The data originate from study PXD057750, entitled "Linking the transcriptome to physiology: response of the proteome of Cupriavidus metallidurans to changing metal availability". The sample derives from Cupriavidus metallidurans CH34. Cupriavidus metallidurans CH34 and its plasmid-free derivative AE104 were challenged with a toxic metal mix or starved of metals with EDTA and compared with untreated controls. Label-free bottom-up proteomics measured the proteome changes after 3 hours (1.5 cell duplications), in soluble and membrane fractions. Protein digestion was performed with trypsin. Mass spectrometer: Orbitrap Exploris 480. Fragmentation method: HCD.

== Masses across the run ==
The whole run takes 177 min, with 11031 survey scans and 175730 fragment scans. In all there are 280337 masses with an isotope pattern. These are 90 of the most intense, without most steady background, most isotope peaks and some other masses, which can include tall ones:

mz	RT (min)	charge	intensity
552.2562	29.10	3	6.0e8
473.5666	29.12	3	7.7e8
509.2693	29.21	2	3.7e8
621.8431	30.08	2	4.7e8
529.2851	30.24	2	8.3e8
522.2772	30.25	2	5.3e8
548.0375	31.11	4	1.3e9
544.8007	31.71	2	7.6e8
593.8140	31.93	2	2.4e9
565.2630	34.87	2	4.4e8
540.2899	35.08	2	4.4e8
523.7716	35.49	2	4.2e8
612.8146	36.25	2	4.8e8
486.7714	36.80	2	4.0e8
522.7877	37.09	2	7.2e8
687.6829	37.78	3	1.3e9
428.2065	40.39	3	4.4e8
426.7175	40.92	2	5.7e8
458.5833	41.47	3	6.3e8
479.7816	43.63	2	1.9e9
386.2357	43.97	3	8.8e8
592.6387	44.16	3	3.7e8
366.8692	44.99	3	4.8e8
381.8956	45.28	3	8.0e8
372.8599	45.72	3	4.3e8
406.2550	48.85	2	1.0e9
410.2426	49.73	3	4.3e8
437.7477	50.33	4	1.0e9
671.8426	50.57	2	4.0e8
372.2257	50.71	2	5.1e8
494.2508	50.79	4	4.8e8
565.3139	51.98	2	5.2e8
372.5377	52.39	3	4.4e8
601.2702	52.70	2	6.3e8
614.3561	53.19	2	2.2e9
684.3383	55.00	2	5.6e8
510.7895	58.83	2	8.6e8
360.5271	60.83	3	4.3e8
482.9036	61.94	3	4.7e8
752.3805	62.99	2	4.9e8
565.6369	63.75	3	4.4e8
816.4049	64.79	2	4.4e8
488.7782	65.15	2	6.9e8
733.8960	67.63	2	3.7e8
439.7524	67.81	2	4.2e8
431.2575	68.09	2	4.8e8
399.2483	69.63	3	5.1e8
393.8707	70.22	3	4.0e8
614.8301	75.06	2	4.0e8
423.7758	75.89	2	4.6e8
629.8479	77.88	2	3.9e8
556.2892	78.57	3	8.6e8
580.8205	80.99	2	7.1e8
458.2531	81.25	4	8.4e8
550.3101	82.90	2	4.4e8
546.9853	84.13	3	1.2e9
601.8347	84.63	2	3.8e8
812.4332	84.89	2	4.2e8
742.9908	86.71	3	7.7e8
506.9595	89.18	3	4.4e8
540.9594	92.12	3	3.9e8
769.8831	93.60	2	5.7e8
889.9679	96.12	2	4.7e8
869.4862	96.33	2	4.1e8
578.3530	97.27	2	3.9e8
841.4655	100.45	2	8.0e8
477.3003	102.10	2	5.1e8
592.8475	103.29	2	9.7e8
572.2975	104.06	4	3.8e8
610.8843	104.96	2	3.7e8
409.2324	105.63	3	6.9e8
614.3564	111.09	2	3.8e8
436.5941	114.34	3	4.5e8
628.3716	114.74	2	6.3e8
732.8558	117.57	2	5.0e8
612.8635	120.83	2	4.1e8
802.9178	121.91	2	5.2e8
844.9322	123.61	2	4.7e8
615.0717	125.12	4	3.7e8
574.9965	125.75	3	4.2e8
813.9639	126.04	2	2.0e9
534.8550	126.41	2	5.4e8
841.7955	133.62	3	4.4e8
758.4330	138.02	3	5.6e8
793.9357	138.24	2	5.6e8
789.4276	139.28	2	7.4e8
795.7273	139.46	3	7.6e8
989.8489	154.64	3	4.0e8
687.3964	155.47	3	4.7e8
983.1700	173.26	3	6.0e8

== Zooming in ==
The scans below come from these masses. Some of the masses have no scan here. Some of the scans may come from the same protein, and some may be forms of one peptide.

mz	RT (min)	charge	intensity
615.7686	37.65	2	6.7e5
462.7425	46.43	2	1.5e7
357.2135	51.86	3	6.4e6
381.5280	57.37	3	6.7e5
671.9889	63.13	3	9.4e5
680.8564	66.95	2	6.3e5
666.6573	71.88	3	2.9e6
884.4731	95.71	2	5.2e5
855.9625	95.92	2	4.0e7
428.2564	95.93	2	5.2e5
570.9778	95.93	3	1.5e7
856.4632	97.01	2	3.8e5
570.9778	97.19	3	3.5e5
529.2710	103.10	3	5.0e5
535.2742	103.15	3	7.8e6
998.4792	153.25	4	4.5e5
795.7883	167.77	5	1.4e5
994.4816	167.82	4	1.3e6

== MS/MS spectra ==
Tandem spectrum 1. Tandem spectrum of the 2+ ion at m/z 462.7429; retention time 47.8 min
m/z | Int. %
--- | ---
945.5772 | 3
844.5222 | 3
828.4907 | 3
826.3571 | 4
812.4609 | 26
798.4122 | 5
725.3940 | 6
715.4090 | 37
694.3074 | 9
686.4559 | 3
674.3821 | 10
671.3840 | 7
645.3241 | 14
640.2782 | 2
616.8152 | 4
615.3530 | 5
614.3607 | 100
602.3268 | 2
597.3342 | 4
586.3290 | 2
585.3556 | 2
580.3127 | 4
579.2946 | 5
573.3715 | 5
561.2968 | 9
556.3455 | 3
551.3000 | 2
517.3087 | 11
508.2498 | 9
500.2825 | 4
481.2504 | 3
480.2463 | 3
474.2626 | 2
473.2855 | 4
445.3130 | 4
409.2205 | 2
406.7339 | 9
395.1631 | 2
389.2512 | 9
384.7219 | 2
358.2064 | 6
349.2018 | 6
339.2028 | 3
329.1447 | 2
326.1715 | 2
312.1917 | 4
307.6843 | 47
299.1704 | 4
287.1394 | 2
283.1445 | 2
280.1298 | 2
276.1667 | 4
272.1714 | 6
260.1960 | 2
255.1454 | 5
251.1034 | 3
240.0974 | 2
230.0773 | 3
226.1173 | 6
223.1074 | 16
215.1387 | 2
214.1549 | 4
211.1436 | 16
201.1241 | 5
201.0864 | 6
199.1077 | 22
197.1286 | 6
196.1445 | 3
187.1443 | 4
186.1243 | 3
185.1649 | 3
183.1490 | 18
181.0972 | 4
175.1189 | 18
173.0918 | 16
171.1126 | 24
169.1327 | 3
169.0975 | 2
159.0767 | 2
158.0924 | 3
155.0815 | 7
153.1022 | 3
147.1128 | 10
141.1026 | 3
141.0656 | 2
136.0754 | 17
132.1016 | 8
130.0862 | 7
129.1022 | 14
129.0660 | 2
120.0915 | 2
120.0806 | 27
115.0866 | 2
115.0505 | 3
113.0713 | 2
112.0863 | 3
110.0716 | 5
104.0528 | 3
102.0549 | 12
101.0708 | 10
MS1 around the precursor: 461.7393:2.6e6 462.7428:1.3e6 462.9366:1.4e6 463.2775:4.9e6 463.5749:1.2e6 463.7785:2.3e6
Match: SYLSGIER
Match confidence: 0.90
Peak assignments:
imm(E) 102.0549
imm(R-NH3) 112.0863
imm(Y) 136.0754
y1-NH3 158.0924
y1 175.1189
a2 223.1074
b2 251.1034
y2-NH3 287.1394
y4 474.2626
a5 480.2463
b5 508.2498
y5 561.2968
y6 674.3821
Probably mixed in: LPTPQITR (2+), giving b2 211.1436, y2 276.1667, b3 312.1917, y3 389.2512, y4 517.3087, y5 614.3607, y6 715.4090, y7 812.4609

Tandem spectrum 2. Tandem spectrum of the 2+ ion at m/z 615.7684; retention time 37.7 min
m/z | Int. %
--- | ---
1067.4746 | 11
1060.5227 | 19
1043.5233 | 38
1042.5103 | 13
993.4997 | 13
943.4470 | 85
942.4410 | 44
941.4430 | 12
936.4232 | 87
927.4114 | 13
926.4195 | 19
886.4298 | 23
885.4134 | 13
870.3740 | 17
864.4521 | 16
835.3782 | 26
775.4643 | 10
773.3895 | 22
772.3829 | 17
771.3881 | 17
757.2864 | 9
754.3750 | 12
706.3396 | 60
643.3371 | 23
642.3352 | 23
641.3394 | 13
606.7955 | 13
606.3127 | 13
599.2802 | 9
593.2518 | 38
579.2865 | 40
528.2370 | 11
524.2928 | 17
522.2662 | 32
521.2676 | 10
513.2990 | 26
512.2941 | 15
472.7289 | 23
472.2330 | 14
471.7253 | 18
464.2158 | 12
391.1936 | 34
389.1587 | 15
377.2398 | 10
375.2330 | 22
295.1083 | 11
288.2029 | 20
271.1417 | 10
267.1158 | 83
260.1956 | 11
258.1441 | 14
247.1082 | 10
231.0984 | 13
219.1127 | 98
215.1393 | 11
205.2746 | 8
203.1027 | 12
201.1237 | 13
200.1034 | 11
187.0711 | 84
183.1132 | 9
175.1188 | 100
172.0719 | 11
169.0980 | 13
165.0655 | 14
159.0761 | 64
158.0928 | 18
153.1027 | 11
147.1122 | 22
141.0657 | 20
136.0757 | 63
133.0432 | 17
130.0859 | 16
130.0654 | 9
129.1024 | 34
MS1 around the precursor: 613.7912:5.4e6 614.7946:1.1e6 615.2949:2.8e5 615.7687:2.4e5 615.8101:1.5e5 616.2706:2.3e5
Match: YMTELSDTDR
Match confidence: 0.99
Peak assignments:
imm(Y) 136.0757
y1-NH3 158.0928
y1 175.1188
a2 267.1158
b2 295.1083
y3 391.1936
y5 593.2518
y6 706.3396
y7 835.3782
y8 936.4232
y9 1067.4746

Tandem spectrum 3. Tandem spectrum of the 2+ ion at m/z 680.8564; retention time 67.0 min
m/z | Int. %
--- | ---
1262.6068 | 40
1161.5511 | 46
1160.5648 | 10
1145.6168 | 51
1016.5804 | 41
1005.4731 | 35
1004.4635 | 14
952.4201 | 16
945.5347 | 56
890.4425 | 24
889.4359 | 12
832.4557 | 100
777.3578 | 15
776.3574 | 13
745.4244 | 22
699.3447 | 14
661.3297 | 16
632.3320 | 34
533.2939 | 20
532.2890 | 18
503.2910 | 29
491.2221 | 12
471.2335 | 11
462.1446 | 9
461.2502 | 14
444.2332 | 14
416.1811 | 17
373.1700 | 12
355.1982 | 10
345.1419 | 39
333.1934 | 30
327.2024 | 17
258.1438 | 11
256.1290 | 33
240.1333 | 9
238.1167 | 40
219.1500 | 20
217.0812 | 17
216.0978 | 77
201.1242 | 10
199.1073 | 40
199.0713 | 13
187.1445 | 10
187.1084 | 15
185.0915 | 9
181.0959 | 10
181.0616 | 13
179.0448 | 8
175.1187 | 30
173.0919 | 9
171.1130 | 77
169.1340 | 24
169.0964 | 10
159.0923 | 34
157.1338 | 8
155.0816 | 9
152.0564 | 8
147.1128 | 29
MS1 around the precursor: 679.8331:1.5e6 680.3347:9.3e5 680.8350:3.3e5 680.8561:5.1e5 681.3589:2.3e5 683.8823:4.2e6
Match: SQEALSLESGLAR
Match confidence: 0.99
Peak assignments:
y1 175.1187
b2-NH3 199.0713
b2 216.0978
internal-SGL-H2O 240.1333
internal-SGL 258.1438
b3 345.1419
b4 416.1811
y5 503.2910
y6 632.3320
y7 745.4244
y8 832.4557
y9 945.5347
y10 1016.5804
y11 1145.6168

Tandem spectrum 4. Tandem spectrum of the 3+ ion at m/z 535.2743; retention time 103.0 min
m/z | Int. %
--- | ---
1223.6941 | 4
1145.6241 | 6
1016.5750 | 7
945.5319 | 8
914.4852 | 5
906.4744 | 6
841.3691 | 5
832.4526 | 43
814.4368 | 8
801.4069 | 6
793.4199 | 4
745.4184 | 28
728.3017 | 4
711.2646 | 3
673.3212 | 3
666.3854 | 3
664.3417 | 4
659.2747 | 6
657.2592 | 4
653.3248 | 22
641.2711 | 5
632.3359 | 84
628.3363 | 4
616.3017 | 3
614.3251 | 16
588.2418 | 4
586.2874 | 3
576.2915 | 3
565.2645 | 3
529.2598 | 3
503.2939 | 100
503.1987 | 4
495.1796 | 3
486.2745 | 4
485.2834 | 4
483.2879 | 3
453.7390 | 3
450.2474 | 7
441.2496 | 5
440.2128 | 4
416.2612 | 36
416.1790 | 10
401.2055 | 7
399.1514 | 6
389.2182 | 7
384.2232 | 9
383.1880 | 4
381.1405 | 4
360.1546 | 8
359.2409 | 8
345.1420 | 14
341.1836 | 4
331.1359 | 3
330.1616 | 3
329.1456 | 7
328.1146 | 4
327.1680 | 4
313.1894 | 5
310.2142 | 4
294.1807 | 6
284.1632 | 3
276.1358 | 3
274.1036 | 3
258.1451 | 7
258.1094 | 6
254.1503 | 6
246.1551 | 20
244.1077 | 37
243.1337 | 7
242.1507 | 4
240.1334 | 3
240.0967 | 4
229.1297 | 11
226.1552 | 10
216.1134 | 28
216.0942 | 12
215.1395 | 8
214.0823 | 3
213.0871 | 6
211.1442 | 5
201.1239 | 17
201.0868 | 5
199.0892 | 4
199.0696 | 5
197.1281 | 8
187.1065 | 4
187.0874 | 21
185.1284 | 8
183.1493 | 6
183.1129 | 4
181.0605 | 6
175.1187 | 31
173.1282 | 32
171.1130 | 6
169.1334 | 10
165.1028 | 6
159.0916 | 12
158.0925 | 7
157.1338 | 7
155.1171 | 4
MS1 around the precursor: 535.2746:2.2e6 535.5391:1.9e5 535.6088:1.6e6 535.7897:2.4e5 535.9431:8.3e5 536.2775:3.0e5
Compared with scan 3, this peptide measures about 243.10 Da heavier. Recurring here: scan 3's y1, y5, y6, y7, y8, y9, y10 and y11. Moved by the same mass: scan 3's b3 to 588.2418 (b5 here), b4 to 659.2747 (b6 here).
Match: GWSQEALSLESGLAR
Match confidence: 0.99
Peak assignments:
internal-AL-CO 157.1338
y1-NH3 158.0925
imm(W) 159.0916
internal-GL 171.1130
internal-LS-CO 173.1282
y1 175.1187
internal-LS-H2O 183.1129
internal-AL 185.1284
internal-EA 201.0868
internal-LS 201.1239
internal-LE-CO 215.1395
a2 216.1134
y2-NH3 229.1297
internal-QE-H2O 240.0967
internal-SGL-H2O 240.1334
internal-GLA 242.1507
internal-LE 243.1337
b2 244.1077
y2 246.1551
internal-QE 258.1094
internal-SGL 258.1451
internal-ESG 274.1036
internal-QEA 329.1456
b3 331.1359
internal-SQE 345.1420
y3 359.2409
internal-EALS 401.2055
internal-SQEA 416.1790
y4 416.2612
y5-H2O 485.2834
y5 503.2939
b5 588.2418
y6-H2O 614.3251
y12-H2O(2+) 628.3363
y6 632.3359
b6-H2O 641.2711
b6 659.2747
y7 745.4184
y8-H2O 814.4368
y8 832.4526
y9 945.5319
y10 1016.5750
y11 1145.6241

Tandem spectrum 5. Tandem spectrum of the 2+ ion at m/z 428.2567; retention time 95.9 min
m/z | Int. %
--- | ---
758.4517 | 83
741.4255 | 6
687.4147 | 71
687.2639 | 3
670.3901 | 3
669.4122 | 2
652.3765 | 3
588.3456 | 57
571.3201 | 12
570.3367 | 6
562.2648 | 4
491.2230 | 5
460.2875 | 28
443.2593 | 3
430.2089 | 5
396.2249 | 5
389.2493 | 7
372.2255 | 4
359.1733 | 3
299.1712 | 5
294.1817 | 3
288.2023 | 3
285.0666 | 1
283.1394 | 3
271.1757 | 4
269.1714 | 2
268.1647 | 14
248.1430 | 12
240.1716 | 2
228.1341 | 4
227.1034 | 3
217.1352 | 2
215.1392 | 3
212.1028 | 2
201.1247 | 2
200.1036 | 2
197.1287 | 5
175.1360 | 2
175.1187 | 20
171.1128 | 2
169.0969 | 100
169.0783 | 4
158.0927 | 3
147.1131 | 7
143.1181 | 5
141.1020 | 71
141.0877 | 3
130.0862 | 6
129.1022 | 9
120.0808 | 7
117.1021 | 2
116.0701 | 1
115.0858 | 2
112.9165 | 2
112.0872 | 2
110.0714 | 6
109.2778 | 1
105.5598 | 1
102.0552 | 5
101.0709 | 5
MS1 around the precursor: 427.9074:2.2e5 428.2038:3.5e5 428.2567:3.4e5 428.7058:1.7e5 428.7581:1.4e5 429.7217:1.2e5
Match: PAVQATLR
Match confidence: 0.99
Peak assignments:
imm(Q) 101.0709
imm(R-NH3) 112.0872
a2 141.1020
internal-AV-CO 143.1181
y1-NH3 158.0927
b2 169.0969
internal-AV 171.1128
y1 175.1187
internal-TL-H2O 197.1287
internal-QA 200.1036
internal-TL 215.1392
internal-VQ 228.1341
a3 240.1716
b3 268.1647
y2-NH3 271.1757
y2 288.2023
internal-AVQ 299.1712
y3-NH3 372.2255
y3 389.2493
b4 396.2249
y4-NH3 443.2593
y4 460.2875
y5-H2O 570.3367
y5-NH3 571.3201
y5 588.3456
y6-NH3 670.3901
y6 687.4147
y7-NH3 741.4255
y7 758.4517

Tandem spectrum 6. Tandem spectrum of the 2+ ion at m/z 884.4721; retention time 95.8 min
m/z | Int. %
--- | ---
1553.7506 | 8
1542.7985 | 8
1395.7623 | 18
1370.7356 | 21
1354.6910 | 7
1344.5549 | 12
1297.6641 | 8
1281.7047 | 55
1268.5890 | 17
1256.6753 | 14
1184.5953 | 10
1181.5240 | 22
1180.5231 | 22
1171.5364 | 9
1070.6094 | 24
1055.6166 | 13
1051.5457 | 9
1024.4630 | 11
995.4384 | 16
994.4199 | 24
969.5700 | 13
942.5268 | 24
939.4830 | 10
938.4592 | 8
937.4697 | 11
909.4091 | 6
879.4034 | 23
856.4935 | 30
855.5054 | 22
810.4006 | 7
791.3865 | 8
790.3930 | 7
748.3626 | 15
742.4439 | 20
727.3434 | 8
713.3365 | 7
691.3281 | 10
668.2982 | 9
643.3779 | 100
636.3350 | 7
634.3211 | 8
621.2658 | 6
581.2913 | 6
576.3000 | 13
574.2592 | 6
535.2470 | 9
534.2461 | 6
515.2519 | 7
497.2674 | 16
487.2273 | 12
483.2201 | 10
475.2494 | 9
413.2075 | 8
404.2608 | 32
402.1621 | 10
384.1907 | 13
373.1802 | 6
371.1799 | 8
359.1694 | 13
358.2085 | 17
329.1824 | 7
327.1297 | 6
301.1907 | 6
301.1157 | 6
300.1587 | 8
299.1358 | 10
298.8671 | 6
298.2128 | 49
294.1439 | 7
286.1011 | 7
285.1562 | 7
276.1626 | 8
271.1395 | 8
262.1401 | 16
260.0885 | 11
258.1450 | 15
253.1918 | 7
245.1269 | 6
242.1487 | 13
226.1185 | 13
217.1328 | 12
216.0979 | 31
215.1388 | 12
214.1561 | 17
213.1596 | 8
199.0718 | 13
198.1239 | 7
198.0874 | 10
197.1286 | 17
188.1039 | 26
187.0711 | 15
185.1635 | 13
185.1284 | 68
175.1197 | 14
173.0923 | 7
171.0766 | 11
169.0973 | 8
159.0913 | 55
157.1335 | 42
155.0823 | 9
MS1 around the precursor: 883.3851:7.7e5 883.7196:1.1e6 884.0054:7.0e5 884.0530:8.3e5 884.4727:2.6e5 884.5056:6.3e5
Match: [Carbamidomethyl]-APFNPEISPAVQATLR
Match confidence: 0.40
Could also be: another sequence or form [0.60]
Peak assignments:
y1 175.1197
a2 198.1239
b2 226.1185
b3 373.1802
b4 487.2273
b6 713.3365
y8 855.5054
y9 942.5268
y10 1055.6166
y12 1281.7047
y13 1395.7623
y14 1542.7985

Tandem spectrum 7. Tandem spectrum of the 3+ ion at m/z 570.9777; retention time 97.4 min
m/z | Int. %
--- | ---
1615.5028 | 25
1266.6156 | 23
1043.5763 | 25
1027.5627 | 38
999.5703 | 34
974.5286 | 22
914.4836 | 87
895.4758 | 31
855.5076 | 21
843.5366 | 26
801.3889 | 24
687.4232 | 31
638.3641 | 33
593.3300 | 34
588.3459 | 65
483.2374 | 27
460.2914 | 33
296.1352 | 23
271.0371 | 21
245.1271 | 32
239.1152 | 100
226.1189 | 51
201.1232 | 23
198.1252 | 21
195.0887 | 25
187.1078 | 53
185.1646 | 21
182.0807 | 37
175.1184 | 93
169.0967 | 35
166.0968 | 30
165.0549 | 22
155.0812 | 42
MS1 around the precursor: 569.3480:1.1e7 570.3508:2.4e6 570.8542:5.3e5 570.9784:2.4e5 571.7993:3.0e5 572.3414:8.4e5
Compared with scan 5, this peptide measures about 855.41 Da heavier. The peaks in common include scan 5's y1, y4, y5 and y6.
Match: APFNPEISPAVQATLR
Match confidence: 0.90
Peak assignments:
b2 169.0967
y1 175.1184
y4 460.2914
y5 588.3459
y6 687.4232
y8 855.5076

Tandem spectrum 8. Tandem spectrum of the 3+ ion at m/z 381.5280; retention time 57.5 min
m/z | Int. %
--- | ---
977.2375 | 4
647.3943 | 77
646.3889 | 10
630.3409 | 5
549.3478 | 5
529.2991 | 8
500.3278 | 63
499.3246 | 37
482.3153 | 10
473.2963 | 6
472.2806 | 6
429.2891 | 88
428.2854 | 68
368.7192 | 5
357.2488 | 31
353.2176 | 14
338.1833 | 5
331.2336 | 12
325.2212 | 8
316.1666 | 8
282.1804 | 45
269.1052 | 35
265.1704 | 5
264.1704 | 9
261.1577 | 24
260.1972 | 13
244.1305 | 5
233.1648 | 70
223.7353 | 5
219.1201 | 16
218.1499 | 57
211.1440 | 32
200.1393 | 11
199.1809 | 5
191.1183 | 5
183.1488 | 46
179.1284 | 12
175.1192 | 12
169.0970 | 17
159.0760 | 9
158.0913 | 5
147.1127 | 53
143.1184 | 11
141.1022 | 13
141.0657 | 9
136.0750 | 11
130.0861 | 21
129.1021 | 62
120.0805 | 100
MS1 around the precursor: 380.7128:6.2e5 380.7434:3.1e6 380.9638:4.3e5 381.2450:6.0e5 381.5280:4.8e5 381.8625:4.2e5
Match: MHLMTGDPLK
Match confidence: 0.99
Peak assignments:
y1-H2O 129.1021
y1-NH3 130.0861
y1 147.1127
y3(2+) 179.1284
y2 260.1972
b2 269.1052
y3 357.2488
y4 472.2806
y5 529.2991
y6 630.3409
Probably mixed in: IFAPLAK (2+), giving y2 218.1499, b2 261.1577, y3 331.2336, y4 428.2854, y5 499.3246, y6 646.3889

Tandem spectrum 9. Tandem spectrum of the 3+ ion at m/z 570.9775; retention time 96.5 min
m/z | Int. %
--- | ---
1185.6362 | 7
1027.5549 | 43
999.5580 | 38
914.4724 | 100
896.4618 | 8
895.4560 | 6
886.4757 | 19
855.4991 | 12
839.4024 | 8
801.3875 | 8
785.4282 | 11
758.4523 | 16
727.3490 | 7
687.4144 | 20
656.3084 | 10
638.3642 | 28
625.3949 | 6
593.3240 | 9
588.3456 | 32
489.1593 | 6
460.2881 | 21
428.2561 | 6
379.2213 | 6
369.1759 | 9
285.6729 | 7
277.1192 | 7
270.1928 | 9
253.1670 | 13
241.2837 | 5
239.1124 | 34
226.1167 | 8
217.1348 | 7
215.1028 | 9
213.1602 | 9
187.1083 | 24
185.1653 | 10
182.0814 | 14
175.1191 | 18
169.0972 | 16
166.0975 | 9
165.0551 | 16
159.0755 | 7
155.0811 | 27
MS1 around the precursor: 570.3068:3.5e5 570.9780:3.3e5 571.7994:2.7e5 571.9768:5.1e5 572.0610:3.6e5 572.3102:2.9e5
Same precursor as scan 7. Recurring here: scan 7's b2, y1, y4, y5, y6 and y8.
Match: APFNPEISPAVQATLR
Match confidence: 0.99
Peak assignments:
b2 169.0972
y1 175.1191
y2-H2O 270.1928
y5-H2O(2+) 285.6729
y8(2+) 428.2561
y4 460.2881
y5 588.3456
b6 656.3084
y6 687.4144
y7 758.4523
y8 855.4991

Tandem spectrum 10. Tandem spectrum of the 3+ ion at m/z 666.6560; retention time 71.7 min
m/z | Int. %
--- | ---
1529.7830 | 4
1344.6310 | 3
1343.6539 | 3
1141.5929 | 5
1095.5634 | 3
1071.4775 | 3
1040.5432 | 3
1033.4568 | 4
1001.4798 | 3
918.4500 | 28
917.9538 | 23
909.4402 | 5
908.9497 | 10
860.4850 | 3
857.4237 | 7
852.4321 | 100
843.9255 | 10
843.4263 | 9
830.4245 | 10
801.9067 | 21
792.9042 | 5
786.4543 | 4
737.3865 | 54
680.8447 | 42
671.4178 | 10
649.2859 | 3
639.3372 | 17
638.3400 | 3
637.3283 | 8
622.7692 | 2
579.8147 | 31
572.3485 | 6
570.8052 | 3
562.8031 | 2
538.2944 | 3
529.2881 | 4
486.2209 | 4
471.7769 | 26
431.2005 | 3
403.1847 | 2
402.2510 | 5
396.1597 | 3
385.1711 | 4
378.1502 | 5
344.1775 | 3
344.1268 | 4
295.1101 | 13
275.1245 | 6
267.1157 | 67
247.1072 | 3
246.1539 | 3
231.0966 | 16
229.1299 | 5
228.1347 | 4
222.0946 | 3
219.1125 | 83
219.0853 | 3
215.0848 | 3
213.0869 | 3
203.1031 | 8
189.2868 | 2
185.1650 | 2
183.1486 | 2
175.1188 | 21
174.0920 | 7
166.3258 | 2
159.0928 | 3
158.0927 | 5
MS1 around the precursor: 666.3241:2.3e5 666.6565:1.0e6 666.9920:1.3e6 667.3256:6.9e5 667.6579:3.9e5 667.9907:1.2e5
Match: YMTELSDTDRDVVAGVAR
Match confidence: 0.99
Peak assignments:
y1-NH3 158.0927
y1 175.1188
internal-TE-CO 203.1031
internal-TE-H2O 213.0869
internal-VAG 228.1347
y2-NH3 229.1299
internal-TE 231.0966
y2 246.1539
a2 267.1157
b2 295.1101
b3-H2O 378.1502
b3 396.1597
y4 402.2510
y9(2+) 471.7769
y10(2+) 529.2881
y11-H2O(2+) 570.8052
y6 572.3485
y11(2+) 579.8147
y12(2+) 637.3283
y7 671.4178
y13(2+) 680.8447
y14(2+) 737.3865
y8 786.4543
y15-H2O(2+) 792.9042
y15(2+) 801.9067
y16-H2O(2+) 843.4263
y16-NH3(2+) 843.9255
y16(2+) 852.4321
y17-H2O(2+) 908.9497
y17-NH3(2+) 909.4402
y17(2+) 917.9538
y17(2+) iso1 918.4500
y10-NH3 1040.5432
y11-NH3 1141.5929
y13-NH3 1343.6539

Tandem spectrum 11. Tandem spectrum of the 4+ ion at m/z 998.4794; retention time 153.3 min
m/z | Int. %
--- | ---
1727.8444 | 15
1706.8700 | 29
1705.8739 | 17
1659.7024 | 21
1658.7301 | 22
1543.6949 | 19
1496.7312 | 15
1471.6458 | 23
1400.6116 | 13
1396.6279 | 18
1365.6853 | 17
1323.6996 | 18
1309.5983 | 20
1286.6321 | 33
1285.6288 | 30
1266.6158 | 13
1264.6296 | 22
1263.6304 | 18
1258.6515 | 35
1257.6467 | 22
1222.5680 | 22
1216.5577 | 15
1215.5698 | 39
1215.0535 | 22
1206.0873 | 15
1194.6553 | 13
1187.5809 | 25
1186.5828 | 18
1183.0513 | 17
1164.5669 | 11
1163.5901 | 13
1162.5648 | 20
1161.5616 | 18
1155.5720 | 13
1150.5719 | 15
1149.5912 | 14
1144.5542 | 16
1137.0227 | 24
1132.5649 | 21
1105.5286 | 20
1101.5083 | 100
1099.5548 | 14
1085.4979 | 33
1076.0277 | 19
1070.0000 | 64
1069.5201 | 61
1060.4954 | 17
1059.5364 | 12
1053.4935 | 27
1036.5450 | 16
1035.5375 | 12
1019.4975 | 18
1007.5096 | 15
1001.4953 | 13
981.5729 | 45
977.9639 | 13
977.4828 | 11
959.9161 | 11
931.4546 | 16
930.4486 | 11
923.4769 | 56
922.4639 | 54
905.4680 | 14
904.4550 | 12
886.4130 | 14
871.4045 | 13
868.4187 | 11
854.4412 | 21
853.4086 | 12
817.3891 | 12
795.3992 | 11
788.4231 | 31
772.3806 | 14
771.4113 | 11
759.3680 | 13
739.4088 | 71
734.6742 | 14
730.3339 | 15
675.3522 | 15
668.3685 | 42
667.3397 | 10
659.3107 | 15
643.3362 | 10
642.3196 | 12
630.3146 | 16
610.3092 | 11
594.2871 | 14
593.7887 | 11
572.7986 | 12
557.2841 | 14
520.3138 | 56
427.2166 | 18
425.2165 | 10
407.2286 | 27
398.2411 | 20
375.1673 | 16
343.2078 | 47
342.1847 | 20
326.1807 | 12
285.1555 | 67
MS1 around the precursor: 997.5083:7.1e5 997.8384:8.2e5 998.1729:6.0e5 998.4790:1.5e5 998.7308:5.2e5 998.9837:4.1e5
Match: NVALYNIC[Carbamidomethyl]TLADTLGVAPSVM[Oxidation]LDFSSHC[Carbamidomethyl]ADAPVEPAR
Match confidence: 0.99
Peak assignments:
b3 285.1555
y3-NH3 326.1807
y3 343.2078
internal-IC[Carbamidomethyl]T 375.1673
b4 398.2411
internal-PSVM[Oxidation]LD 659.3107
y6 668.3685
b6 675.3522
y20(3+) 734.6742
y7 739.4088
b7-NH3 771.4113
b7 788.4231
y8 854.4412
y16(2+) 886.4130
b8-H2O 930.4486
y17(2+) 959.9161
y10 1085.4979
y20(2+) 1101.5083
y21(2+) 1137.0227
y23(2+) 1215.0535
y11 1222.5680
y12 1309.5983
y13 1396.6279
y14 1543.6949
y15 1658.7301

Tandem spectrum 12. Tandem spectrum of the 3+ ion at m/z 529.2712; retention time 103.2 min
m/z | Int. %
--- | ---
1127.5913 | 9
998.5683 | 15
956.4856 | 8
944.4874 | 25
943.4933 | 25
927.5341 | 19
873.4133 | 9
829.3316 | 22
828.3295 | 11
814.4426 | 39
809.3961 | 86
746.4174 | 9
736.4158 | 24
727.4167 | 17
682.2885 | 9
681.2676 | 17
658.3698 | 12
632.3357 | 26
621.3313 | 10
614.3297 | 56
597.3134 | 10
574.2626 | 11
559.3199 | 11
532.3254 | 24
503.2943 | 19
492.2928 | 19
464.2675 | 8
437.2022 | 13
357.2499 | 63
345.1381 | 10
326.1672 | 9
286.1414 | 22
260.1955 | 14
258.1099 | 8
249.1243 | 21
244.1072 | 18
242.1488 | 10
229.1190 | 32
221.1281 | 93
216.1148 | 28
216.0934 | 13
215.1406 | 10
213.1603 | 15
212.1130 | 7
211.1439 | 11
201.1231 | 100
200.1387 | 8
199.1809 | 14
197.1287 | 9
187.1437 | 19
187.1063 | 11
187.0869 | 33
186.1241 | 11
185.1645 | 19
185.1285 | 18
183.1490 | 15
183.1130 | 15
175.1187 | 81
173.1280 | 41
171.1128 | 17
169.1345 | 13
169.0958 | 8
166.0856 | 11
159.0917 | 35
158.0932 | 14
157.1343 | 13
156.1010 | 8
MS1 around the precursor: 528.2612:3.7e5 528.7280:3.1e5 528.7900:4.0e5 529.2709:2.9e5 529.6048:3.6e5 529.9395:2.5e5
Against scan 4, this peptide measures about 18.01 Da lighter. Recurring here: that scan's b2, y1 and y5. Shifted by that mass: scan 4's y6 to 614.3297, y7 to 727.4167, y8 to 814.4426, y9 to 927.5341, y10 to 998.5683.
Match: GWSQEALSLE[Dehydrated]SGLAR
Match confidence: 0.60
Could also be: GWSQEALS[Dehydrated]LESGLAR [0.20]; another sequence or form [0.20]
Peak assignments for the first candidate:
y1-NH3 158.0932
imm(W) 159.0917
y1 175.1187
a2 216.1148
internal-GLA 242.1488
b2 244.1072
internal-SQE 345.1381
y9(2+) 464.2675
y5 503.2943
y6 614.3297
y7 727.4167
y8 814.4426
y9 927.5341
y10 998.5683
y11 1127.5913

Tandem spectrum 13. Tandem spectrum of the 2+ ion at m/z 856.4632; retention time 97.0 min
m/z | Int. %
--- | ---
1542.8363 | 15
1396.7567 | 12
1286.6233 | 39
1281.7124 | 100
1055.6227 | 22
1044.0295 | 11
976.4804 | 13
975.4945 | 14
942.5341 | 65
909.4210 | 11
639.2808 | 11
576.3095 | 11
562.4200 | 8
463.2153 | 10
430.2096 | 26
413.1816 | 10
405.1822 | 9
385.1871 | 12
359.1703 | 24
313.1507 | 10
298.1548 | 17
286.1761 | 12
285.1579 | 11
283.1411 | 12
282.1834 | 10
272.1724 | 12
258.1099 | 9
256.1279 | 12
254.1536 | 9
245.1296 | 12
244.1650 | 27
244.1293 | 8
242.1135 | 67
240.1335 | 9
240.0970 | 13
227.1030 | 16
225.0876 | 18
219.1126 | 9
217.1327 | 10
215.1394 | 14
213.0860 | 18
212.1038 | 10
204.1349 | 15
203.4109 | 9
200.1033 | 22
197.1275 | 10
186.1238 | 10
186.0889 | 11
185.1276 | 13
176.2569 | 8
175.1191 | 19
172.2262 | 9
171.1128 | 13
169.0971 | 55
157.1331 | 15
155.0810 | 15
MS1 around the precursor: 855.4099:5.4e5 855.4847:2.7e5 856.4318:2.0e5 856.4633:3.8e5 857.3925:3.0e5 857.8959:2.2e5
Match: APFNPEISPAVQATLR via the M+1 peak
Match confidence: 0.85
Could also be: another sequence or form [0.15]
Peak assignments:
b2 169.0971
y1 175.1191
internal-SPA 256.1279
internal-ATL 286.1761
b3-H2O 298.1548
internal-PFN 359.1703
b4-NH3 413.1816
b4 430.2096
b6-NH3 639.2808
y9 942.5341
y10 1055.6227
y12 1281.7124
y14 1542.8363

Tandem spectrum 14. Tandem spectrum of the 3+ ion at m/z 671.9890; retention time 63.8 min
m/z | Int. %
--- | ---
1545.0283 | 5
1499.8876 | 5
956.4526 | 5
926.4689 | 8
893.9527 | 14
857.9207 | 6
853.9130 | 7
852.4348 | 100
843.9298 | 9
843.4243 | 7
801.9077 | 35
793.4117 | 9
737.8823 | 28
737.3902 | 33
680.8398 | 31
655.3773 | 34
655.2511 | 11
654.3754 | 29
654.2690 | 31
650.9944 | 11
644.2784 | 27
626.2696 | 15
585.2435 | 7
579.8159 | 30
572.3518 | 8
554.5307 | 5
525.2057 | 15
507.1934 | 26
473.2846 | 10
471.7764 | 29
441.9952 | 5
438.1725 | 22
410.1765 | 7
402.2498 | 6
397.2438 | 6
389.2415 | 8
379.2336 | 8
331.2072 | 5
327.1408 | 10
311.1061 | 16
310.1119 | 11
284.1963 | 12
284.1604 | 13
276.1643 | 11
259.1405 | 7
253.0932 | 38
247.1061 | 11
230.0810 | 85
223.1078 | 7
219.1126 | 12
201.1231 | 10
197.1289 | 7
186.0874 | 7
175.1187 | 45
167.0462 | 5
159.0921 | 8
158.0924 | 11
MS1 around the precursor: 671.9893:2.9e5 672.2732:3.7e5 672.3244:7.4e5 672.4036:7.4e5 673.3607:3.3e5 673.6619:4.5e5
Against scan 10, this peptide measures about 16.00 Da heavier. Shared peaks include that scan's y4, y6, y9(2+), y11(2+), y13(2+), y14(2+), y15(2+) and y16(2+). Shifted by that mass: that scan's b2 to 311.1061.
Match: YM[Oxidation]TELSDTDRDVVAGVAR
Match confidence: 0.99
Peak assignments:
y1-NH3 158.0924
y1 175.1187
internal-LS 201.1231
b2-CH4SO 247.1061
b2 311.1061
y4 402.2498
y9(2+) 471.7764
y5 473.2846
y6 572.3518
y11(2+) 579.8159
b5 654.2690
y13(2+) 680.8398
y14(2+) 737.3902
y15(2+) 801.9077
y16-H2O(2+) 843.4243
y16-NH3(2+) 843.9298
y16(2+) 852.4348

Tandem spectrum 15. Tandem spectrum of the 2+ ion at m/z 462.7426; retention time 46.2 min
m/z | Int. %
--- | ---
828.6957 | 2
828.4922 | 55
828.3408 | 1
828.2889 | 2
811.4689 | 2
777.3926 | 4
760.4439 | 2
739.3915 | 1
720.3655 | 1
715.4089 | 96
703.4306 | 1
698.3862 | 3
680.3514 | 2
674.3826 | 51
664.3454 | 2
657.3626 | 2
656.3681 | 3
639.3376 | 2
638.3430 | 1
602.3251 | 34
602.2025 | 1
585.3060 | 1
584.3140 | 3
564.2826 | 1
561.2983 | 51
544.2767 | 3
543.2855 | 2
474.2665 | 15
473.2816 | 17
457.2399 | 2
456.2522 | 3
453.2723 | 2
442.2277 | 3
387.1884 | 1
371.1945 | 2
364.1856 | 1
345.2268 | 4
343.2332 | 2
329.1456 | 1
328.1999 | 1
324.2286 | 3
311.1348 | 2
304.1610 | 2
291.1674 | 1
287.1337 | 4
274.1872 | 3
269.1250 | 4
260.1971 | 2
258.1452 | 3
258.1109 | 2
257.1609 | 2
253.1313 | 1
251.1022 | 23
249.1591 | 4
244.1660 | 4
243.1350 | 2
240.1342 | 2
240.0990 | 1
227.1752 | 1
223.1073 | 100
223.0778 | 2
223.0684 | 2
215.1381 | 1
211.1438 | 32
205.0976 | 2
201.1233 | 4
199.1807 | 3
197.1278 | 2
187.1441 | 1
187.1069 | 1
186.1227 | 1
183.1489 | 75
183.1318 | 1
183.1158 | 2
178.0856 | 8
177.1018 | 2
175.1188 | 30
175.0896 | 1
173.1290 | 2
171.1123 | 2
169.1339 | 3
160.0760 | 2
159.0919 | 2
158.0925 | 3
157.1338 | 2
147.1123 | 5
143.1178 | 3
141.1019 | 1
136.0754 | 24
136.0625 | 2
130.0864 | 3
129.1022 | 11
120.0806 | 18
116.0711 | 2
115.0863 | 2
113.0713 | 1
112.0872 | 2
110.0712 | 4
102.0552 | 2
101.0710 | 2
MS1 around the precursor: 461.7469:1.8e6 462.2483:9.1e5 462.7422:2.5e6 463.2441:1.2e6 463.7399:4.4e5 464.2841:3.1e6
The same precursor as scan 1, but 2 min earlier. Recurring here: scan 1's b2, y1, y4, y5 and y6.
Match: SYLSGIER
Match confidence: 0.99
Peak assignments:
imm(E) 102.0552
imm(R-NH3) 112.0872
imm(Y) 136.0754
y1-NH3 158.0925
y1 175.1188
a2 223.1073
internal-LSG-H2O 240.1342
b2 251.1022
internal-LSG 258.1452
y2-NH3 287.1337
y2 304.1610
b3 364.1856
internal-SGIE 387.1884
y4-H2O 456.2522
y4-NH3 457.2399
y4 474.2665
y5-H2O 543.2855
y5-NH3 544.2767
y5 561.2983
y6-H2O 656.3681
y6 674.3826

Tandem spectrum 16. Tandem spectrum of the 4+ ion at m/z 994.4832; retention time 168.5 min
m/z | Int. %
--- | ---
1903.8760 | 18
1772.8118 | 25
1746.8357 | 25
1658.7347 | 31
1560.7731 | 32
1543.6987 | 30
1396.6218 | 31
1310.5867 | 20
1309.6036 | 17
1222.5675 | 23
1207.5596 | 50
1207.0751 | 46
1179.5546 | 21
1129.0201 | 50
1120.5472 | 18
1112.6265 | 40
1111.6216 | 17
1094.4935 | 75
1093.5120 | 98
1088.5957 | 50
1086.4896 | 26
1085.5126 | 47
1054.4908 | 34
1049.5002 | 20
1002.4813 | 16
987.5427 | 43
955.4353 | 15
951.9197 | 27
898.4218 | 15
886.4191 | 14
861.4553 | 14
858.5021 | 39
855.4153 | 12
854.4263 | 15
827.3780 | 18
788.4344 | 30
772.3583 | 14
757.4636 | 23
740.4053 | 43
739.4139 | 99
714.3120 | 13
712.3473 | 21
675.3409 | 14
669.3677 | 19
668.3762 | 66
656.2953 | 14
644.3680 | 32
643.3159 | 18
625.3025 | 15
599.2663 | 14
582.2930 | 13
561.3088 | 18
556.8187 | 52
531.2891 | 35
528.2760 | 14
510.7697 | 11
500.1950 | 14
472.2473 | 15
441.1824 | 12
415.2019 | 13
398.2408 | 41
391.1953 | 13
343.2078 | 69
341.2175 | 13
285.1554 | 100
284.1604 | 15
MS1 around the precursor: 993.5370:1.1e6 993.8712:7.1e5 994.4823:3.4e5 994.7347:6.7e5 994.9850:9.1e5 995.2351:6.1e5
Relative to scan 11, this peptide measures about 15.98 Da lighter. Shared peaks include that scan's y8, y10, y11, y12, y13, y14, y15 and y16(2+). Shifted by that mass, divided by the ion's charge: that scan's y17(2+) to 951.9197, y20(2+) to 1093.5120, y21(2+) to 1129.0201, y23(2+) to 1207.0751.
Match: NVALYNIC[Carbamidomethyl]TLADTLGVAPSVMLDFSSHC[Carbamidomethyl]ADAPVEPAR
Match confidence: 0.99
Peak assignments:
internal-PSV 284.1604
b3 285.1554
internal-LGVA 341.2175
y3 343.2078
b4 398.2408
internal-PSVM 415.2019
y4 472.2473
b5 561.3088
internal-PSVMLD 643.3159
y6 668.3762
b6 675.3409
y7 739.4139
y14(2+) 772.3583
b7 788.4344
y8 854.4263
y16(2+) 886.4191
y17(2+) 951.9197
b9 1049.5002
y10 1085.5126
y20(2+) 1093.5120
y21(2+) 1129.0201
y23(2+) 1207.0751
y11 1222.5675
y12 1309.6036
y13 1396.6218
y14 1543.6987
y15 1658.7347

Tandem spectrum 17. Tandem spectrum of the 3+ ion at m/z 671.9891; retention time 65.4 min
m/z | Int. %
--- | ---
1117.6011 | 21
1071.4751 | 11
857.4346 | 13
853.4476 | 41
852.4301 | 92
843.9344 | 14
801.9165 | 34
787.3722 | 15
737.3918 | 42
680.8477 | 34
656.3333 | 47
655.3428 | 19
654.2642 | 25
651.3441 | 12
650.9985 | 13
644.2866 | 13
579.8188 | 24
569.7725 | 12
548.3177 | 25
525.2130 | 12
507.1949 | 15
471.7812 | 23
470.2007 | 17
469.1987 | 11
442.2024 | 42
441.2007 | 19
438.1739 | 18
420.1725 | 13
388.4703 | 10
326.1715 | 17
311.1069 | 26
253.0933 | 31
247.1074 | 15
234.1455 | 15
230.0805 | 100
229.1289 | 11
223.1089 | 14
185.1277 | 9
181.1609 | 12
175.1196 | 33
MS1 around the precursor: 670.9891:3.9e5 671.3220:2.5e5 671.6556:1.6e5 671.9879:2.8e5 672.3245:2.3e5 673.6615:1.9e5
Same precursor as scan 14, but 2 min later. Shared peaks include scan 14's b2, y1, y9(2+), y11(2+), y13(2+), y14(2+), y15(2+) and y16(2+).
Match: YM[Oxidation]TELSDTDRDVVAGVAR
Match confidence: 0.90
Peak assignments:
y1 175.1196
y2-NH3 229.1289
b2-CH4SO 247.1074
b2 311.1069
y9(2+) 471.7812
y11(2+) 579.8188
y13(2+) 680.8477
y14(2+) 737.3918
y15(2+) 801.9165
y16-NH3(2+) 843.9344
y16(2+) 852.4301

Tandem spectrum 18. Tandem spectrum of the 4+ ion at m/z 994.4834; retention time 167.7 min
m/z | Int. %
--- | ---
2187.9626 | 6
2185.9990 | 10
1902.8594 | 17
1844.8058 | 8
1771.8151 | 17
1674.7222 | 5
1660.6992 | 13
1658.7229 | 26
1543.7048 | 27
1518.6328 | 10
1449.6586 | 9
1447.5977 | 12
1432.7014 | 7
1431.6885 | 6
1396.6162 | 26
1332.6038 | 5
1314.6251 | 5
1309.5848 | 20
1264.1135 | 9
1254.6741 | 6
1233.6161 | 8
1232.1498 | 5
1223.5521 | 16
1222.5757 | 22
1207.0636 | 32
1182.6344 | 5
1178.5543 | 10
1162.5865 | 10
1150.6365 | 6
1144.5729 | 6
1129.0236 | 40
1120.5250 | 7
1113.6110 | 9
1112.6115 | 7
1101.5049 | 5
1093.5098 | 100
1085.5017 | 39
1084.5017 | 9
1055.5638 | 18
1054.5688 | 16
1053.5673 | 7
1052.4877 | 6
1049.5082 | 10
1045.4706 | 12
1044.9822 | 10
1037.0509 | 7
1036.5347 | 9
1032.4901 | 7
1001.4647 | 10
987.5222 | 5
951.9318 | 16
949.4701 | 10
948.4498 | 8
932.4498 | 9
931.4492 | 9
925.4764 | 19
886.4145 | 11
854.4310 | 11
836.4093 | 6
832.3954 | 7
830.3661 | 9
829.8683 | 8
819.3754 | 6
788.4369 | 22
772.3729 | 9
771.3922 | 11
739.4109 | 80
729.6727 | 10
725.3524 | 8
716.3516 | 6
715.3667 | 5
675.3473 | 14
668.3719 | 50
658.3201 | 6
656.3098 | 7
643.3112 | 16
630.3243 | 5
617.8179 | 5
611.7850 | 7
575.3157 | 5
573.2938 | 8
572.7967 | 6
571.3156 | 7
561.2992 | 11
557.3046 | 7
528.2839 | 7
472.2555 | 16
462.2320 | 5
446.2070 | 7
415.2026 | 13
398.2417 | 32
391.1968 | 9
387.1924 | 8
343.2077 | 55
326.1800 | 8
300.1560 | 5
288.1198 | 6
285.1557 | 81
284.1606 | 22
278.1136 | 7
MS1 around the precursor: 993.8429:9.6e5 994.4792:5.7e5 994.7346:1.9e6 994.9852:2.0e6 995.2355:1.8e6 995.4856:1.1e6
Same precursor as scan 16. Recurring here: that scan's y13, y14, y15, y16(2+), y17(2+), y20(2+), y21(2+) and y23(2+).
Match: NVALYNIC[Carbamidomethyl]TLADTLGVAPSVMLDFSSHC[Carbamidomethyl]ADAPVEPAR
Match confidence: 0.99
Peak assignments:
internal-YN 278.1136
internal-PSV 284.1606
b3 285.1557
internal-ADT 288.1198
internal-LAD 300.1560
y3-NH3 326.1800
y3 343.2077
internal-LYN 391.1968
b4 398.2417
internal-PSVM 415.2026
internal-C[Carbamidomethyl]TLA 446.2070
internal-ALYN 462.2320
y4 472.2555
internal-PSVML 528.2839
b5 561.2992
y5 571.3156
y11(2+) 611.7850
internal-PSVMLD 643.3112
b6-NH3 658.3201
y6 668.3719
b6 675.3473
y7 739.4109
b7-NH3 771.3922
b7 788.4369
y15(2+) 829.8683
y15(2+) iso1 830.3661
y8 854.4310
y16(2+) 886.4145
y9 925.4764
b8-NH3 931.4492
b8-NH3 iso1 932.4498
b8 948.4498
y17(2+) 951.9318
y18(2+) 1001.4647
b9-NH3 1032.4901
y19(2+) 1044.9822
b9 1049.5082
y20-H2O(2+) 1084.5017
y10 1085.5017
y20(2+) 1093.5098
y21-NH3(2+) 1120.5250
y21(2+) 1129.0236
b10-H2O 1144.5729
b10 1162.5865
y22(2+) 1178.5543
y23(2+) 1207.0636
y11 1222.5757
b11 1233.6161
y12 1309.5848
y13 1396.6162
b13-H2O 1431.6885
b13-NH3 1432.7014
y14 1543.7048
y15 1658.7229
y16 1771.8151
y17 1902.8594
y20 2185.9990

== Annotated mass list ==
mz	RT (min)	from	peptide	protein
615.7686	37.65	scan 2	YMTELSDTDR	HTH cro/C1-type domain-containing protein (Q1LPS5)
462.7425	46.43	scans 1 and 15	SYLSGIER	HTH cro/C1-type domain-containing protein (Q1LPS5)
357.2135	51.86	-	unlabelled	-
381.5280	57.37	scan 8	MHLMTGDPLK	HTH cro/C1-type domain-containing protein (Q1LPS5)
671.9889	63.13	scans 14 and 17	YM[Oxidation]TELSDTDRDVVAGVAR	HTH cro/C1-type domain-containing protein (Q1LPS5)
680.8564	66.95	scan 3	SQEALSLESGLAR	HTH cro/C1-type domain-containing protein (Q1LPS5)
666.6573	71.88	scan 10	YMTELSDTDRDVVAGVAR	HTH cro/C1-type domain-containing protein (Q1LPS5)
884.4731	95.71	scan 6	[Carbamidomethyl]-APFNPEISPAVQATLR (only a guess)	HTH cro/C1-type domain-containing protein (Q1LPS5), if the peptide is right
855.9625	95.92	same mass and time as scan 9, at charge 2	APFNPEISPAVQATLR	HTH cro/C1-type domain-containing protein (Q1LPS5)
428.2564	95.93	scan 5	PAVQATLR	HTH cro/C1-type domain-containing protein (Q1LPS5)
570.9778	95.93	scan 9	APFNPEISPAVQATLR	HTH cro/C1-type domain-containing protein (Q1LPS5)
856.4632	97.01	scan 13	APFNPEISPAVQATLR via the M+1 peak	HTH cro/C1-type domain-containing protein (Q1LPS5)
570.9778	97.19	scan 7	APFNPEISPAVQATLR	HTH cro/C1-type domain-containing protein (Q1LPS5)
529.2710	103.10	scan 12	GWSQEALSLE[Dehydrated]SGLAR (site uncertain)	HTH cro/C1-type domain-containing protein (Q1LPS5)
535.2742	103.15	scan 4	GWSQEALSLESGLAR	HTH cro/C1-type domain-containing protein (Q1LPS5)
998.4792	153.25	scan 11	NVALYNIC[Carbamidomethyl]TLADTLGVAPSVM[Oxidation]LDFSSHC[Carbamidomethyl]ADAPVEPAR	HTH cro/C1-type domain-containing protein (Q1LPS5)
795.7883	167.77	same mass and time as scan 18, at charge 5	NVALYNIC[Carbamidomethyl]TLADTLGVAPSVMLDFSSHC[Carbamidomethyl]ADAPVEPAR	HTH cro/C1-type domain-containing protein (Q1LPS5)
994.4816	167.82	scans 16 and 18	NVALYNIC[Carbamidomethyl]TLADTLGVAPSVMLDFSSHC[Carbamidomethyl]ADAPVEPAR	HTH cro/C1-type domain-containing protein (Q1LPS5)

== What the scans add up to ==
- Scans 1, 2, 3, 4, 5, 7, 8, 9, 10, 11, 12, 13, 14, 15, 16, 17 and 18: 9 peptides of HTH cro/C1-type domain-containing protein (Rmet_0965, Q1LPS5). These scans cover residues 1-10, 24-46 and 50-120 of its 131 residues. Scan 6 may belong here too.